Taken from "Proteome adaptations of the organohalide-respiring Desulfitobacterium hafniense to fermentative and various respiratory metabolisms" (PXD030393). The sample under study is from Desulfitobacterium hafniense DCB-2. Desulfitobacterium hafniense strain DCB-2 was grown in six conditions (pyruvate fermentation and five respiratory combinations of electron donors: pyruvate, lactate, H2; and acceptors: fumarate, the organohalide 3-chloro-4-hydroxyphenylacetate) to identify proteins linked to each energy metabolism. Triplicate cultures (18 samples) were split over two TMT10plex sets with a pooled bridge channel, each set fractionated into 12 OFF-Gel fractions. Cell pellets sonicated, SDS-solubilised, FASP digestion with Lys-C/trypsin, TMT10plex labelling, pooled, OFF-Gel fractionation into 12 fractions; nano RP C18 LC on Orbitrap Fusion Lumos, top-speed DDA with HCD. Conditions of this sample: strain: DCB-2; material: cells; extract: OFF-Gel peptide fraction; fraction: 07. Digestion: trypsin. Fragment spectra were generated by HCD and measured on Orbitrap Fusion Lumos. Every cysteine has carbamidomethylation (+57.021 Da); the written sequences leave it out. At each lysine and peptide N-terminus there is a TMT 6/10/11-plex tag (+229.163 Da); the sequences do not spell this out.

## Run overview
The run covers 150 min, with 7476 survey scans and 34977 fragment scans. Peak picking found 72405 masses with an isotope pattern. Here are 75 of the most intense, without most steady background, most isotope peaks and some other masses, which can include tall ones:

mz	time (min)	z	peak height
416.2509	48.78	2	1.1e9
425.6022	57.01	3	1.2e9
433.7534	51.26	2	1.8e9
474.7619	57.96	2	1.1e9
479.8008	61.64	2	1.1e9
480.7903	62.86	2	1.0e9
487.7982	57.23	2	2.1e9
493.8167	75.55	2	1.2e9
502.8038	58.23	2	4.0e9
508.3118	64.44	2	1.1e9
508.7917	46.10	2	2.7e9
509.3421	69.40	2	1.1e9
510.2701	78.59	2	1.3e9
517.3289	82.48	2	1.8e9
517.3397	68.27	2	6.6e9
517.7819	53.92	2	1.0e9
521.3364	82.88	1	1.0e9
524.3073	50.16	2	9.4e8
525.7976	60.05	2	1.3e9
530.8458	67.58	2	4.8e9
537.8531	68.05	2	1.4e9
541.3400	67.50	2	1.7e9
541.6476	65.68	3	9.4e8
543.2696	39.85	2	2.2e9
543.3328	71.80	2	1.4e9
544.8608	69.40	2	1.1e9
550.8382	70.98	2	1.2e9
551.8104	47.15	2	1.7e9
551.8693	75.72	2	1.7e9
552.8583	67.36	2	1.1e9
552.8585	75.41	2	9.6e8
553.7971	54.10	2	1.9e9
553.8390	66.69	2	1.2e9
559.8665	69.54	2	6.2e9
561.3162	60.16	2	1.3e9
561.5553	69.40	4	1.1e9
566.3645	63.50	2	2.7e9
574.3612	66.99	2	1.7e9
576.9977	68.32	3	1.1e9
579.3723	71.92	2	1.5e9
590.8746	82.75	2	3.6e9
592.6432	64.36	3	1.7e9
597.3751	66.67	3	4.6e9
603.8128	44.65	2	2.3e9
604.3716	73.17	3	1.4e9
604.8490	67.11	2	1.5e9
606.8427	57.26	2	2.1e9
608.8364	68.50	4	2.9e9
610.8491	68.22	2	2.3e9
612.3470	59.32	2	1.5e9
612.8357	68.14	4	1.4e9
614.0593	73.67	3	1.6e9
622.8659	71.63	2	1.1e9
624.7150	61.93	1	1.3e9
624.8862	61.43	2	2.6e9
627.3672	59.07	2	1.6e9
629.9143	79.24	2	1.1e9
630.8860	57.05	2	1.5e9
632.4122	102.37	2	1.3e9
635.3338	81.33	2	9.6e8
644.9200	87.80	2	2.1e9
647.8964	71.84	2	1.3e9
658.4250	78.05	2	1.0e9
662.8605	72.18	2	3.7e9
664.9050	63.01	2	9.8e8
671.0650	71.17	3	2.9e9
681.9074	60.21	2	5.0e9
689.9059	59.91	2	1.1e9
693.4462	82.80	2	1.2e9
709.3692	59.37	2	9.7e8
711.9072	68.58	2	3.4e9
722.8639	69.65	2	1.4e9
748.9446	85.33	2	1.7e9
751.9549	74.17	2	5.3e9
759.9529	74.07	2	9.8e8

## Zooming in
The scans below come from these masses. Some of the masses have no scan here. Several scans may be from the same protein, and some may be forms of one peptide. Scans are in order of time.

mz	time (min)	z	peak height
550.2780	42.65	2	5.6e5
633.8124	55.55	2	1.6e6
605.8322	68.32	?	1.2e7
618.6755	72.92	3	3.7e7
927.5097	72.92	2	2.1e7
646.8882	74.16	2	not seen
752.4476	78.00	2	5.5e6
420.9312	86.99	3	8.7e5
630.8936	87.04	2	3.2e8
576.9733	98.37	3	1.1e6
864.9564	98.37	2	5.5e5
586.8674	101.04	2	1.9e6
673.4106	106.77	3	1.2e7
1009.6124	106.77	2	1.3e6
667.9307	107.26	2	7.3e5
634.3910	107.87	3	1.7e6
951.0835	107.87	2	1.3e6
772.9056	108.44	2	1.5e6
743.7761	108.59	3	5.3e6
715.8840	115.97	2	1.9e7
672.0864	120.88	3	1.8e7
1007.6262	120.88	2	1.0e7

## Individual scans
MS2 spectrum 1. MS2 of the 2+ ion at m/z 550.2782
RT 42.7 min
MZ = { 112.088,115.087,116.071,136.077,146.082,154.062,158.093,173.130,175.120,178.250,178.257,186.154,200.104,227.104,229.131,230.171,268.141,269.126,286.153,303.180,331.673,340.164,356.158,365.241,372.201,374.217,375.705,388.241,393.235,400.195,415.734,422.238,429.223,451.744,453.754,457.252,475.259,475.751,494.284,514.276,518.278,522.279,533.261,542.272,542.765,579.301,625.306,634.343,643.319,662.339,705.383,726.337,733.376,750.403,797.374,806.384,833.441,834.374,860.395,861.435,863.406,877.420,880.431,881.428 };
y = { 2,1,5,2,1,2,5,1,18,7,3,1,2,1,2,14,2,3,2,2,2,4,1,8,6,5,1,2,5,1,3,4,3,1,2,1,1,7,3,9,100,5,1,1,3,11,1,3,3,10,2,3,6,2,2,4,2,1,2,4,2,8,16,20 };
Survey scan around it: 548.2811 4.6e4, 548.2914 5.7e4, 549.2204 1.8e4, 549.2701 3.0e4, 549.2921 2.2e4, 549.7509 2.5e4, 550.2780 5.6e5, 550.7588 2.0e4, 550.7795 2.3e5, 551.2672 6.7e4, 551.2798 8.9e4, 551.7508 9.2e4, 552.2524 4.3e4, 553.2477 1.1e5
First choice: YEGM(ox)AQR - near certain
Protein: GHMP kinase (Dhaf_1308, B8G246)
Fragment annotation: 112.09 imm. R-17; 136.08 imm. Y; 158.09 y1-17; 175.12 y1; 230.17 tag ion; 286.15 y2-17; 303.18 y2; 365.24 a1; 374.22 y3; 393.24 b1; 457.25 y4-64; 494.28 a2; 514.28 y5-64; 518.28 p-64^2+; 522.28 b2; 579.30 b3; 643.32 y6-64; 662.34 b4-64; 726.34 b4; 733.38 b5-64; 797.37 b5; 861.44 b6-64

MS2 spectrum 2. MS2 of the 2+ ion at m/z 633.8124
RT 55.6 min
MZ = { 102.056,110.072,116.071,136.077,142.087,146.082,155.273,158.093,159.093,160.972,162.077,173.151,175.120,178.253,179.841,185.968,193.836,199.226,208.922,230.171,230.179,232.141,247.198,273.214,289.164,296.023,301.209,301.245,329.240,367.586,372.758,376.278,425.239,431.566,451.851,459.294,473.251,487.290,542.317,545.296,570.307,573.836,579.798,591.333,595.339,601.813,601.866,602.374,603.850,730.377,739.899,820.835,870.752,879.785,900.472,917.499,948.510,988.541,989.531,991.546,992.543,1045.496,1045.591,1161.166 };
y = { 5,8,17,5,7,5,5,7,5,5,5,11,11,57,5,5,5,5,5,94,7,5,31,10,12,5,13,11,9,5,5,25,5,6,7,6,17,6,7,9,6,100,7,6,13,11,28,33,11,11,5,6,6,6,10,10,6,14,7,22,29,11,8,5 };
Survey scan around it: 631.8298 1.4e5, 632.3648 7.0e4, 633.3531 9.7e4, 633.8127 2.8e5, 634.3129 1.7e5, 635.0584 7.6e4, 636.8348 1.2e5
First choice: AWQDGTM(ox)GR - likely
Protein: Transcriptional regulator, AraC family (Dhaf_2323, B8FTC0), if the peptide is right
Fragment annotation: 158.09 y1-17; 159.09 imm. W; 175.12 y1; 230.17 tag ion; 232.14 y2; 273.21 a1; 301.21 b1; 459.29 a2; 473.25 y5-64; 487.29 b2; 601.81 p-64^2+; 730.38 b4

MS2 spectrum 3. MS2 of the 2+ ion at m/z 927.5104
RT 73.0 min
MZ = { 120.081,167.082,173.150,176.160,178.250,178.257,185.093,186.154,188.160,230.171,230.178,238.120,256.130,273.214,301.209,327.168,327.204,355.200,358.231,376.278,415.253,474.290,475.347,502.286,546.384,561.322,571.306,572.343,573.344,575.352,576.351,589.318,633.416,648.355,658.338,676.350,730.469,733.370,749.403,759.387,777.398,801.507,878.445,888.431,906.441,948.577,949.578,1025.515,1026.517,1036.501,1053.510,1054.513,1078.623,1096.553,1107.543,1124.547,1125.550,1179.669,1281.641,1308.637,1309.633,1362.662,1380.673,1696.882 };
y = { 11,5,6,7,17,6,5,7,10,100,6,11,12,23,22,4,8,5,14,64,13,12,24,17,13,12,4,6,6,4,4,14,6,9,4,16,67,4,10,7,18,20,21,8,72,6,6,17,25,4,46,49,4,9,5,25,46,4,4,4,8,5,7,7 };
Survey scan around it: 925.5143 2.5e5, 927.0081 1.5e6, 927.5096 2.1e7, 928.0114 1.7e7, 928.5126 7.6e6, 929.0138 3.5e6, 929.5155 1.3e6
First choice: AGGSSSTEFAPSAVK - near certain
Protein: Aspartate-semialdehyde dehydrogenase (asd, B8FQZ0)
Fragment annotation: 120.08 imm. F; 167.08 int. PS-18; 185.09 int. PS; 230.17 tag ion; 238.12 int. APS-18; 256.13 int. APS; 273.21 a1; 301.21 b1; 327.17 int. APSA; 355.20 int. PSAV; 358.23 b2; 376.28 y1; 415.25 b3; 474.29 a4; 475.35 y2; 502.29 b4; 546.38 y3; 561.32 a5; 571.31 b5-18; 589.32 b5; 633.42 y4; 648.36 a6; 658.34 b6-18; 676.35 b6; 730.47 y5; 749.40 a7; 759.39 b7-18; 777.40 b7; 801.51 y6; 878.45 a8; 888.43 b8-18; 906.44 b8; 948.58 y7; 949.58 y7 M+1; 1025.52 a9; 1053.51 b9; 1054.51 b9 M+1; 1096.55 a10; 1124.55 b10; 1308.64 b12

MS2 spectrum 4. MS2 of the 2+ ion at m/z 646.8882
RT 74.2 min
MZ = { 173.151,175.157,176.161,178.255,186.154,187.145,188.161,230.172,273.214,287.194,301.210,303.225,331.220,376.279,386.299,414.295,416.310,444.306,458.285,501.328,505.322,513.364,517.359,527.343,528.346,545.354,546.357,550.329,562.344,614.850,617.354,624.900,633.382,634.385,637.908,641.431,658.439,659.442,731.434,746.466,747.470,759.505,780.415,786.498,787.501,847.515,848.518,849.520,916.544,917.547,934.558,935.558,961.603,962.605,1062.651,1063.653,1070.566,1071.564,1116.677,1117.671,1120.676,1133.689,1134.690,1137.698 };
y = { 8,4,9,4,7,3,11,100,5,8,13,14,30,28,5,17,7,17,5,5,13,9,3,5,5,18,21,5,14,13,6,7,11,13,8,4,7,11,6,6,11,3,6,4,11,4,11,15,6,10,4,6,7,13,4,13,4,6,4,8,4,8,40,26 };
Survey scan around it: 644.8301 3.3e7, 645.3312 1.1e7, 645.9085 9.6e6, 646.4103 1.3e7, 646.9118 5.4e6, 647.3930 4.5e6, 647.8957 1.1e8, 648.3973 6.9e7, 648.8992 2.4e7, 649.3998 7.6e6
First choice: ALVW(diox)GEK - very likely
Protein: Rubredoxin-type Fe(Cys)4 protein (Dhaf_2234, B8FSQ6)
Fragment annotation: 230.17 tag ion; 273.21 a1; 301.21 b1; 376.28 y1; 386.30 a2; 414.30 b2; 505.32 y2; 513.36 b3; 562.34 y3; 731.43 b4; 780.42 y4

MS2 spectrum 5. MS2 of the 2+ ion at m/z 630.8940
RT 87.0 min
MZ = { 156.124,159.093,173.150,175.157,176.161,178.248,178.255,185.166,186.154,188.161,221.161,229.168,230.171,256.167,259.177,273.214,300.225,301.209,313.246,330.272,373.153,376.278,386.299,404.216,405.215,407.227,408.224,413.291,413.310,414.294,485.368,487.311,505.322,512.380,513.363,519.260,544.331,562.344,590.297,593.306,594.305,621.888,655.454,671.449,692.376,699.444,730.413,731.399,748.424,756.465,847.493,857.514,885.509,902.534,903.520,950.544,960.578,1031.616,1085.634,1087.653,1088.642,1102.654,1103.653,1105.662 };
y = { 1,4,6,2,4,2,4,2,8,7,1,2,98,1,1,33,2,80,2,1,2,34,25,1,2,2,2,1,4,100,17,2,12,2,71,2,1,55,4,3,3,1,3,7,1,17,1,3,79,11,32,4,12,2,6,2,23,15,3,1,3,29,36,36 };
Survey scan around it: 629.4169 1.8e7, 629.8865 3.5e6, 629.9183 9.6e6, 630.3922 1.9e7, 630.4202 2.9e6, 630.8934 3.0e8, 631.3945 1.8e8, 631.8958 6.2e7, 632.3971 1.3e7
Relative to scan 4, this peptide measures about 31.99 Da lighter. The peaks in common include that scan's b1, b2, b3, y1, y2 and y3. Shifted by that mass: that scan's b4 to 699.44, y4 to 748.42.
First choice: ALVWGEK - near certain
Protein: Rubredoxin-type Fe(Cys)4 protein (Dhaf_2234, B8FSQ6)
Fragment annotation: 159.09 imm. W; 230.17 tag ion; 273.21 a1; 301.21 b1; 373.15 int. WGE; 376.28 y1; 386.30 a2; 414.29 b2; 485.37 a3; 487.31 y2-18; 505.32 y2; 513.36 b3; 544.33 y3-18; 562.34 y3; 621.89 p-18^2+; 671.45 a4; 699.44 b4; 730.41 y4-18; 731.40 y4-17; 748.42 y4; 756.47 b5; 847.49 y5; 857.51 a6; 885.51 b6; 960.58 y6

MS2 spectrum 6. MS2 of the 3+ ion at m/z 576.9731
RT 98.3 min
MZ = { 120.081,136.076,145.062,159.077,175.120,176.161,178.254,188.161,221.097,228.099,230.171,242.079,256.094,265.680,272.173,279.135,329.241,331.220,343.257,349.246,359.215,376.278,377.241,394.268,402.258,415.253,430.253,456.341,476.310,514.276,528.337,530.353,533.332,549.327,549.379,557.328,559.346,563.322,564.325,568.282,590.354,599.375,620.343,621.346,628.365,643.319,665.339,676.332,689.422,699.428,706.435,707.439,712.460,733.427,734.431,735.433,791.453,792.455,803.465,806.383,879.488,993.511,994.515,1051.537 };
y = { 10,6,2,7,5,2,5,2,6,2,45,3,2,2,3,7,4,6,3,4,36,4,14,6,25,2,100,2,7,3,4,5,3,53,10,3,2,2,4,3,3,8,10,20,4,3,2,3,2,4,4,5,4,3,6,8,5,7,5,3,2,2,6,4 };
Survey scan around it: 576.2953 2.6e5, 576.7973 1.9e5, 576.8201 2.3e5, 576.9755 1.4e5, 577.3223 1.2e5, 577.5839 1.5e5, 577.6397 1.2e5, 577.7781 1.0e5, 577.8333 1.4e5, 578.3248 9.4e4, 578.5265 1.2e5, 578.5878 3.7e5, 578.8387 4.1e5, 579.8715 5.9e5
First choice: NALALFYEGM(ox)AQR - very likely
Protein: GHMP kinase (Dhaf_1308, B8G246)
Fragment annotation: 120.08 imm. F; 136.08 imm. Y; 175.12 y1; 230.17 tag ion; 415.25 b2; 514.28 y5-64; 528.34 b3; 599.38 b4; 643.32 y6-64; 712.46 b5; 806.38 y7-64

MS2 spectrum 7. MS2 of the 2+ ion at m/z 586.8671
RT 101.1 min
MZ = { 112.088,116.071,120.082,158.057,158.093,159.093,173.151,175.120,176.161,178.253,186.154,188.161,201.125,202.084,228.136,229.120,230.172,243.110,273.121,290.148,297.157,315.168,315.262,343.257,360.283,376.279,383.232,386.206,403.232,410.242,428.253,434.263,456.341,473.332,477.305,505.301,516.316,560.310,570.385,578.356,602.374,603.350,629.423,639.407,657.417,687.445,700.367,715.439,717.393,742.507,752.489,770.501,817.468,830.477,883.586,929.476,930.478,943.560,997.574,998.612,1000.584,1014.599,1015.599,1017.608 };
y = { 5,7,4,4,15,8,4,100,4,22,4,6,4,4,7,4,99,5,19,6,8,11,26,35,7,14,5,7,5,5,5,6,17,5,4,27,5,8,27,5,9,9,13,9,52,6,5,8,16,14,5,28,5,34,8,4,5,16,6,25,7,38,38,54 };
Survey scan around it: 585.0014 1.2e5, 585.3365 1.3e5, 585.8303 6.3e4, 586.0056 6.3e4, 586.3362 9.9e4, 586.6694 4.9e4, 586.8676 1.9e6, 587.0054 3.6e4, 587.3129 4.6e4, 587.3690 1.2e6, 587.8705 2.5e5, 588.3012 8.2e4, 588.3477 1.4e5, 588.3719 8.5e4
First choice: ILNSLLN(deam)R - near certain
Protein: Rubredoxin-type Fe(Cys)4 protein (Dhaf_2234, B8FSQ6)
Fragment annotation: 112.09 imm. R-17; 158.09 y1-17; 175.12 y1; 201.13 int. SL; 202.08 int. NS; 228.14 int. LN; 229.12 int. LN(deam); 230.17 tag ion; 273.12 y2-17; 290.15 y2; 297.16 int. LNS-18; 315.17 int. LNS; 315.26 a1; 343.26 b1; 386.21 y3-17; 403.23 y3; 428.25 int. LNSL; 456.34 b2; 516.32 y4; 570.39 b3; 578.36 p-17^2+; 603.35 y5; 629.42 a4; 639.41 b4-18; 657.42 b4; 700.37 y6-17; 717.39 y6; 742.51 a5; 752.49 b5-18; 770.50 b5; 830.48 y7; 883.59 b6; 998.61 b7

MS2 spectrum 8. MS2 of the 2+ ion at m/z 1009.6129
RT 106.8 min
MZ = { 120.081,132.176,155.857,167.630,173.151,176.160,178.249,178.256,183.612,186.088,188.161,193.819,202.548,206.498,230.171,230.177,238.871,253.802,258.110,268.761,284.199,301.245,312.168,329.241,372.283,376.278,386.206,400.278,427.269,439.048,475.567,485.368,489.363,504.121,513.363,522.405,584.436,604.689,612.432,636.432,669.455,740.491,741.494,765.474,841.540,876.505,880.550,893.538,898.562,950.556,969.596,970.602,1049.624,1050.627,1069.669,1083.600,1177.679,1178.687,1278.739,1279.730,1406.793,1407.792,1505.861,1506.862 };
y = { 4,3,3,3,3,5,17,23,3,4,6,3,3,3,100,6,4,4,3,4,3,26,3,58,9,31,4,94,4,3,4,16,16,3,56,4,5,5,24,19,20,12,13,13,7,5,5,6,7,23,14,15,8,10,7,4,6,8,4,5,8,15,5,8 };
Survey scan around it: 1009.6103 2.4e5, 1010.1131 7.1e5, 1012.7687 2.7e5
First choice: VAIVGATGAVGQEFLK - near certain
Protein: Aspartate-semialdehyde dehydrogenase (asd, B8FQZ0)
Fragment annotation: 120.08 imm. F; 186.09 int. GQ; 230.17 tag ion; 258.11 int. QE; 284.20 int. AIV; 301.25 a1; 329.24 b1; 372.28 a2; 376.28 y1; 400.28 b2; 485.37 a3; 489.36 y2; 513.36 b3; 584.44 a4; 612.43 b4; 636.43 y3; 669.46 b5; 740.49 b6; 765.47 y4; 841.54 b7; 876.51 y5-17; 880.55 b8-18; 893.54 y5; 898.56 b8; 950.56 y6; 969.60 b9; 970.60 b9 M+1; 1049.62 y7; 1050.63 y7 M+1; 1177.68 y9; 1278.74 y10; 1406.79 y12; 1505.86 y13; 1506.86 y13 M+1

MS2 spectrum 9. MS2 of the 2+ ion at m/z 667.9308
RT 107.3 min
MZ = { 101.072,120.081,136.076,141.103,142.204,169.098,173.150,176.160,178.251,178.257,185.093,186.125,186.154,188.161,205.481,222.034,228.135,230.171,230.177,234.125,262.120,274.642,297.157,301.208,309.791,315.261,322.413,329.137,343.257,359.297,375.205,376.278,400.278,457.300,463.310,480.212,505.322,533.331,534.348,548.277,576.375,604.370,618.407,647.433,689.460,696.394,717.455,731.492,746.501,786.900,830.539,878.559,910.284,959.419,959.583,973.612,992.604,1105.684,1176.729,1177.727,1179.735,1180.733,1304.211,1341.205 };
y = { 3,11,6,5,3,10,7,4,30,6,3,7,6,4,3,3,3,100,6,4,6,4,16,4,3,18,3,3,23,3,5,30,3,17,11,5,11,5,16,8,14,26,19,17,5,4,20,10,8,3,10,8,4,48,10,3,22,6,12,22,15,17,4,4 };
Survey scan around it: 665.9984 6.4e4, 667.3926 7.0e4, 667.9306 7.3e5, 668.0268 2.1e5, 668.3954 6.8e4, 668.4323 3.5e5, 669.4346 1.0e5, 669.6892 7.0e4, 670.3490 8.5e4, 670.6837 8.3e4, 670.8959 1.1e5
First choice: INFLLEK - near certain
Protein: MAE-28990/MAE-18760-like HEPN domain-containing protein (Dhaf_0644, B8FVS3)
Fragment annotation: 120.08 imm. F; 230.17 tag ion; 315.26 a1; 343.26 b1; 375.21 int. NFL; 376.28 y1; 457.30 b2; 505.32 y2; 576.38 a3; 604.37 b3; 618.41 y3; 689.46 a4; 717.46 b4; 731.49 y4; 830.54 b5; 878.56 y5; 959.58 b6; 992.60 y6

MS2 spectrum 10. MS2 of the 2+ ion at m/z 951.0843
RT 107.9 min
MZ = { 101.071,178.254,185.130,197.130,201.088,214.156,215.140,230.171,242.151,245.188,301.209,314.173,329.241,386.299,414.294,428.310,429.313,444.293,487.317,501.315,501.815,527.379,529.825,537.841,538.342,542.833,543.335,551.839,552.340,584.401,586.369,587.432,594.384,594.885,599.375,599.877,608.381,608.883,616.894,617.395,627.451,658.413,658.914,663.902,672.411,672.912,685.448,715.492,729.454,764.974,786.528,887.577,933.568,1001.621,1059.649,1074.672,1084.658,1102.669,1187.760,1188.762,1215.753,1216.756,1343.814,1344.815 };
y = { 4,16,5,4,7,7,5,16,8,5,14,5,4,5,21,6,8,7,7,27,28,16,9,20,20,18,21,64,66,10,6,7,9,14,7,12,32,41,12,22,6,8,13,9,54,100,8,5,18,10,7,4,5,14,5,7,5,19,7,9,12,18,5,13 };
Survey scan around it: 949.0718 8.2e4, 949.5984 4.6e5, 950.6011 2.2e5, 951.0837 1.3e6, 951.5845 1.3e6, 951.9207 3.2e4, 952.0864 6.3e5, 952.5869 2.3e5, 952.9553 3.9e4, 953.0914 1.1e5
First choice: KGAATNTIQIAELL - near certain
Protein: Aspartate-semialdehyde dehydrogenase (asd, B8FQZ0)
Fragment annotation: 101.07 imm. Q; 230.17 tag ion; 245.19 y2; 314.17 int. IAE; 542.83 b7-18^2+; 543.34 b7-18^2+ M+1; 551.84 b7^2+; 552.34 b7^2+ M+1; 587.43 b1; 599.38 b8-18^2+; 608.38 b8^2+; 608.88 b8^2+ M+1; 663.90 b9-17^2+; 672.41 b9^2+; 715.49 b3; 786.53 b4; 887.58 b5; 1001.62 b6; 1074.67 a7; 1084.66 b7-18; 1102.67 b7; 1187.76 a8; 1188.76 a8 M+1; 1215.75 b8; 1216.76 b8 M+1; 1343.81 b9

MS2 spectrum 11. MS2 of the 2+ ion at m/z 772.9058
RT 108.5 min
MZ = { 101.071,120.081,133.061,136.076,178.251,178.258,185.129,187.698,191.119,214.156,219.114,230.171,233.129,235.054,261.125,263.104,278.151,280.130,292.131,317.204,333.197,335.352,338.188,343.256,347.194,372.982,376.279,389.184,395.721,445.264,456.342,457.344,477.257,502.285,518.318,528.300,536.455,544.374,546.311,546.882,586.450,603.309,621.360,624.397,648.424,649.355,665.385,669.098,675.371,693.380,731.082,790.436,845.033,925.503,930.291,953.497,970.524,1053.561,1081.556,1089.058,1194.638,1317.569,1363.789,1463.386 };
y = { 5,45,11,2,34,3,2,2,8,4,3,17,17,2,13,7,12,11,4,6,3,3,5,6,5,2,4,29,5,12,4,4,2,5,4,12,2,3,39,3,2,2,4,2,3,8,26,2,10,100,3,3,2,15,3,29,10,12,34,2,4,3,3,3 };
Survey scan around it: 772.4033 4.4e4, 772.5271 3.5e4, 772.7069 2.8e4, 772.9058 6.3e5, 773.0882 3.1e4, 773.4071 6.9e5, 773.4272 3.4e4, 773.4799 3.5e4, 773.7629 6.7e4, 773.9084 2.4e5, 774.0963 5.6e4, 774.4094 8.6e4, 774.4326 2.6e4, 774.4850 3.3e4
First choice: SQTFPYQIAFN - near certain
Protein: Aspartate-semialdehyde dehydrogenase (asd, B8FQZ0)
Fragment annotation: 101.07 imm. Q; 120.08 imm. F; 133.06 y1; 136.08 imm. Y; 185.13 int. IA; 191.12 int. AF-28; 219.11 int. AF; 230.17 tag ion; 233.13 int. PY-28; 261.13 int. PY; 263.10 y2-17; 280.13 y2; 292.13 int. YQ; 317.20 b1; 389.18 int. PYQ; 445.26 b2; 518.32 a3; 528.30 b3-18; 546.31 b3; 665.39 a4; 675.37 b4-18; 693.38 b4; 790.44 b5; 925.50 a6; 953.50 b6; 1053.56 a7; 1081.56 b7; 1194.64 b8

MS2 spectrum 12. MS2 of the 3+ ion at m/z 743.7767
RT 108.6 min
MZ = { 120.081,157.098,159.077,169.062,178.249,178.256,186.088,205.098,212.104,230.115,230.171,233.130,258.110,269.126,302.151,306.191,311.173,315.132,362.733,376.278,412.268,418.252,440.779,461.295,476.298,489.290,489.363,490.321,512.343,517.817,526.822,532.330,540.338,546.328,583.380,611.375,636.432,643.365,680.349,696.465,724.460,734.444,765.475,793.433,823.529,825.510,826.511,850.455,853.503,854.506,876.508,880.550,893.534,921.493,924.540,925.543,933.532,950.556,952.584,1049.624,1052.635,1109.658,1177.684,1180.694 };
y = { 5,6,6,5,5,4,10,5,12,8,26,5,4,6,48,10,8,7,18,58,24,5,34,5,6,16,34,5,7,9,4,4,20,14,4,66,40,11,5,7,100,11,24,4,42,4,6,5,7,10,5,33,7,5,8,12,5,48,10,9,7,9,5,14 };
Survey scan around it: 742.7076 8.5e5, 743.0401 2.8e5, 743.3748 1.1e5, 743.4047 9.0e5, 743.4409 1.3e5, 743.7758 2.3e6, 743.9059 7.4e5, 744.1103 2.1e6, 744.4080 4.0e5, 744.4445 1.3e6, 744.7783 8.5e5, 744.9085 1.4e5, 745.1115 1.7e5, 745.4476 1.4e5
Relative to scan 8, the neutral mass is about 211.10 Da heavier. The peaks in common include scan 8's y1, y2, y3, y4, y5, y6, y7 and y9. Shifted by that mass: that scan's b1 to 540.34 (b3 here), b2 to 611.38 (b4 here), b3 to 724.46 (b5 here), b4 to 823.53 (b6 here), b5 to 880.55 (b7 here).
First choice: PNVAIVGATGAVGQEFLK - near certain
Protein: Aspartate-semialdehyde dehydrogenase (asd, B8FQZ0)
Fragment annotation: 120.08 imm. F; 157.10 int. VG; 159.08 int. TG; 186.09 int. GQ; 212.10 int. GAT-18; 230.12 int. GAT; 230.17 tag ion; 258.11 int. QE; 315.13 int. GQE; 376.28 y1; 489.36 y2; 512.34 a3; 540.34 b3; 583.38 a4; 611.38 b4; 636.43 y3; 696.47 a5; 724.46 b5; 765.48 y4; 823.53 b6; 876.51 y5-17; 880.55 b7; 893.53 y5; 933.53 y6-17; 950.56 y6; 1049.62 y7; 1052.64 b9; 1109.66 b10; 1177.68 y9; 1180.69 b11
Apparently also in the isolation window: FDSTIGANTVLM(ox)PFGGK (3+, m/z 743.74): 490.32 y3; 680.35 b4; 734.44 y5; 793.43 b5; 850.46 b6; 921.49 b7

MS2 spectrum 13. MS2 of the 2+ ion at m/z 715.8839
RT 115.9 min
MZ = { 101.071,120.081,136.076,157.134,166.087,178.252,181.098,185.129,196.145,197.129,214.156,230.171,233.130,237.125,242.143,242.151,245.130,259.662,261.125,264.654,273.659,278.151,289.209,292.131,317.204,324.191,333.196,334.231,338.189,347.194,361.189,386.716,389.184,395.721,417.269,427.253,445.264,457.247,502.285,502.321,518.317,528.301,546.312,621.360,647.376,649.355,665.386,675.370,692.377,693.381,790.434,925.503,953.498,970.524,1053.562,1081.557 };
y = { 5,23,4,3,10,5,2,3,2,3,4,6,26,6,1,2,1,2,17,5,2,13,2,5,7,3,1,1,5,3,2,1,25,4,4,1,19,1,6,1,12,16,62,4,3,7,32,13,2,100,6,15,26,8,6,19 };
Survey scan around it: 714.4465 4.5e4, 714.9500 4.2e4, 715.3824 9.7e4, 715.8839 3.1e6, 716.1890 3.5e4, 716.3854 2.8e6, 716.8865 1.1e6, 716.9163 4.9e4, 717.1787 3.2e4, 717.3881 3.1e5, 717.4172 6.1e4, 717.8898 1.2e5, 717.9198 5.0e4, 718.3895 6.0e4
Against scan 11, this peptide measures about 114.04 Da lighter. Recurring here: scan 11's b1, b2, b3, b4, b5, b6 and b7. Moved by the same mass: scan 11's y2 to 166.09 (y1 here).
First choice: SQTFPYQIAF - near certain
Protein: Aspartate-semialdehyde dehydrogenase (asd, B8FQZ0)
Fragment annotation: 101.07 imm. Q; 120.08 imm. F; 136.08 imm. Y; 157.13 int. IA-28; 166.09 y1; 185.13 int. IA; 214.16 int. QI-28; 230.17 tag ion; 233.13 int. PY-28; 237.13 y2; 242.15 int. QI; 245.13 int. FP; 261.13 int. PY; 289.21 a1; 292.13 int. YQ; 317.20 b1; 389.18 int. PYQ; 417.27 a2; 427.25 b2-18; 445.26 b2; 518.32 a3; 528.30 b3-18; 546.31 b3; 665.39 a4; 675.37 b4-18; 693.38 b4; 790.43 b5; 925.50 a6; 953.50 b6; 1053.56 a7; 1081.56 b7

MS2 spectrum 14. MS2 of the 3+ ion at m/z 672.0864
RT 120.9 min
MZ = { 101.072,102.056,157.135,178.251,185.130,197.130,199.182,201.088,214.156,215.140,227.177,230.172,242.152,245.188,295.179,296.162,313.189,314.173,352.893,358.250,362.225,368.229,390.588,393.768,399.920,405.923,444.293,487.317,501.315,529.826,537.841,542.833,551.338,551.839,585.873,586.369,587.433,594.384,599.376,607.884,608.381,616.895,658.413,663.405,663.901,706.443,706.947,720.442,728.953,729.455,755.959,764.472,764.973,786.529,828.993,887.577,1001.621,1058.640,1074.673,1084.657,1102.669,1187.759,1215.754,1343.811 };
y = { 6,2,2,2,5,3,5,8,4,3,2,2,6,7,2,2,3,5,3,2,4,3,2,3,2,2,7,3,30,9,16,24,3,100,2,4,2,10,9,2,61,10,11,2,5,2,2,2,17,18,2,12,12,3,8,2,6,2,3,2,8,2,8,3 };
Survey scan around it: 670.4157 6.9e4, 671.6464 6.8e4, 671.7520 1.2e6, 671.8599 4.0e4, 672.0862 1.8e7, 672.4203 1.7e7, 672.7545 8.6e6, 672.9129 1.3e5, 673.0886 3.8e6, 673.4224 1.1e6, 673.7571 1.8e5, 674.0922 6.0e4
Against scan 10, this peptide measures about 113.08 Da heavier. Recurring here: that scan's b5, b6, b7, b7^2+, b8, b8^2+, b9 and y2. Moved by the same mass, divided by the ion's charge: that scan's b9^2+ to 728.95 (b10^2+ here).
First choice: KGAATNTIQIAELLL - near certain
Protein: Aspartate-semialdehyde dehydrogenase (asd, B8FQZ0)
Fragment annotation: 101.07 imm. Q; 102.06 imm. E; 157.14 int. IA-28; 185.13 int. IA; 197.13 int. TI-18; 201.09 int. AE; 214.16 int. IQ-28; 215.14 int. TI; 227.18 y2-18; 230.17 tag ion; 242.15 int. IQ; 245.19 y2; 296.16 int. IAE-18; 313.19 int. QIA; 314.17 int. IAE; 358.25 b3^2+; 393.77 b4^2+; 444.29 b5^2+; 487.32 y4; 501.32 b6^2+; 542.83 b7-18^2+; 551.84 b7^2+; 587.43 b1; 599.38 b8-18^2+; 608.38 b8^2+; 663.41 b9-18^2+; 663.90 b9-17^2+; 720.44 b10-17^2+; 728.95 b10^2+; 729.46 b10^2+ M+1; 755.96 b11-17^2+; 764.47 b11^2+; 764.97 b11^2+ M+1; 786.53 b4; 828.99 b12^2+; 887.58 b5; 1001.62 b6; 1074.67 a7; 1084.66 b7-18; 1102.67 b7; 1187.76 a8; 1215.75 b8; 1343.81 b9

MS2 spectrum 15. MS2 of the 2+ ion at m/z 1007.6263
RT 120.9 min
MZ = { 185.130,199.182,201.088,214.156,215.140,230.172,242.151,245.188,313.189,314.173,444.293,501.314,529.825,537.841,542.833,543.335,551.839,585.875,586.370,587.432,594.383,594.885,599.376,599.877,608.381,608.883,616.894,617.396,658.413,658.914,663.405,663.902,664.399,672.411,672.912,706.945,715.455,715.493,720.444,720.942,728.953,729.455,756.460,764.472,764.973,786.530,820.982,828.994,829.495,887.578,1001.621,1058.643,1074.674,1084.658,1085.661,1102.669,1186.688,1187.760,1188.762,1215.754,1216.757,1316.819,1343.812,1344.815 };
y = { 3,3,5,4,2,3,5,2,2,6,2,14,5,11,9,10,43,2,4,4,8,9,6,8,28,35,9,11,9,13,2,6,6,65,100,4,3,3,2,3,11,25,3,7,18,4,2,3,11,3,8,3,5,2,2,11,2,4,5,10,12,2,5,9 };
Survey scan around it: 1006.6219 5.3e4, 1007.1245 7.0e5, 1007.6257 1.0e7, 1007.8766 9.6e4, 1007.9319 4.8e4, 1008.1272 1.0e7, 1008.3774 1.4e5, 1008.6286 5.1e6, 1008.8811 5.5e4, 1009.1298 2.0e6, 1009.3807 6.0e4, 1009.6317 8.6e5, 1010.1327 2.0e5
Same neutral mass as scan 14, at another charge and at about the same time. Recurring here: that scan's b7^2+, b8, b8^2+, b9, b10^2+, b11^2+, b12^2+ and y2.
First choice: KGAATNTIQIAELLL - near certain
Protein: Aspartate-semialdehyde dehydrogenase (asd, B8FQZ0)
Fragment annotation: 230.17 tag ion; 245.19 y2; 313.19 int. QIA; 314.17 int. IAE; 542.83 b7-18^2+; 543.34 b7-18^2+ M+1; 551.84 b7^2+; 587.43 b1; 599.38 b8-18^2+; 599.88 b8-18^2+ M+1; 608.38 b8^2+; 608.88 b8^2+ M+1; 663.41 b9-18^2+; 663.90 b9-17^2+; 664.40 b9-17^2+ M+1; 672.41 b9^2+; 672.91 b9^2+ M+1; 715.49 b3; 720.44 b10-17^2+; 720.94 b10-17^2+ M+1; 728.95 b10^2+; 764.47 b11^2+; 786.53 b4; 828.99 b12^2+; 887.58 b5; 1001.62 b6; 1074.67 a7; 1084.66 b7-18; 1085.66 b7-18 M+1; 1102.67 b7; 1187.76 a8; 1188.76 a8 M+1; 1215.75 b8; 1216.76 b8 M+1; 1343.81 b9

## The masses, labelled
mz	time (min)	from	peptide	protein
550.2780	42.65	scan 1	YEGM(ox)AQR	GHMP kinase (B8G246)
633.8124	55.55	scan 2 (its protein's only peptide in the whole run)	AWQDGTM(ox)GR (uncertain)	Transcriptional regulator, AraC family (B8FTC0), if the peptide is right (rests on one peptide)
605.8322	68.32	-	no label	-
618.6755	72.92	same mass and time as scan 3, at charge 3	AGGSSSTEFAPSAVK	asd
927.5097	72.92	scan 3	AGGSSSTEFAPSAVK	asd
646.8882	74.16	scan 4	ALVW(diox)GEK	Rubredoxin-type Fe(Cys)4 protein (B8FSQ6)
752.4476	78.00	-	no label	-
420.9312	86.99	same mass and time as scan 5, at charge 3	ALVWGEK	Rubredoxin-type Fe(Cys)4 protein (B8FSQ6)
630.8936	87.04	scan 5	ALVWGEK	Rubredoxin-type Fe(Cys)4 protein (B8FSQ6)
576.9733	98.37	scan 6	NALALFYEGM(ox)AQR	GHMP kinase (B8G246)
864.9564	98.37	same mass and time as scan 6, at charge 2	NALALFYEGM(ox)AQR	GHMP kinase (B8G246)
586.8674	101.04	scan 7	ILNSLLN(deam)R	Rubredoxin-type Fe(Cys)4 protein (B8FSQ6)
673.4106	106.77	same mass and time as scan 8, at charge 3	VAIVGATGAVGQEFLK	asd
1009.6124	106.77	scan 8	VAIVGATGAVGQEFLK	asd
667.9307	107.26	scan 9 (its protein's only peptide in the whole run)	INFLLEK	MAE-28990/MAE-18760-like HEPN domain-containing protein (B8FVS3) (rests on one peptide)
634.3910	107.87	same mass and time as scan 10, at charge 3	KGAATNTIQIAELL	asd
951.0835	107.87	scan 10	KGAATNTIQIAELL	asd
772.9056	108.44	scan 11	SQTFPYQIAFN	asd
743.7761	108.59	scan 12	PNVAIVGATGAVGQEFLK	asd
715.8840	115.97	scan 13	SQTFPYQIAF	asd
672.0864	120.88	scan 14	KGAATNTIQIAELLL	asd
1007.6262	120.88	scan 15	KGAATNTIQIAELLL	asd

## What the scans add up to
- Scans 1 and 6: 2 peptides of GHMP kinase (Dhaf_1308, B8G246). These scans cover residues 205-217 of its 329 residues.
- Scans 3, 8, 10, 11, 12, 13, 14 and 15: 7 peptides of Aspartate-semialdehyde dehydrogenase (asd, B8FQZ0). These scans cover residues 2-19, 70-84, 181-191 and 315-329 of its 329 residues.
- Scans 4, 5 and 7: 2 peptides of Rubredoxin-type Fe(Cys)4 protein (Dhaf_2234, B8FSQ6). These scans cover residues 155-161 and 165-172 of its 221 residues.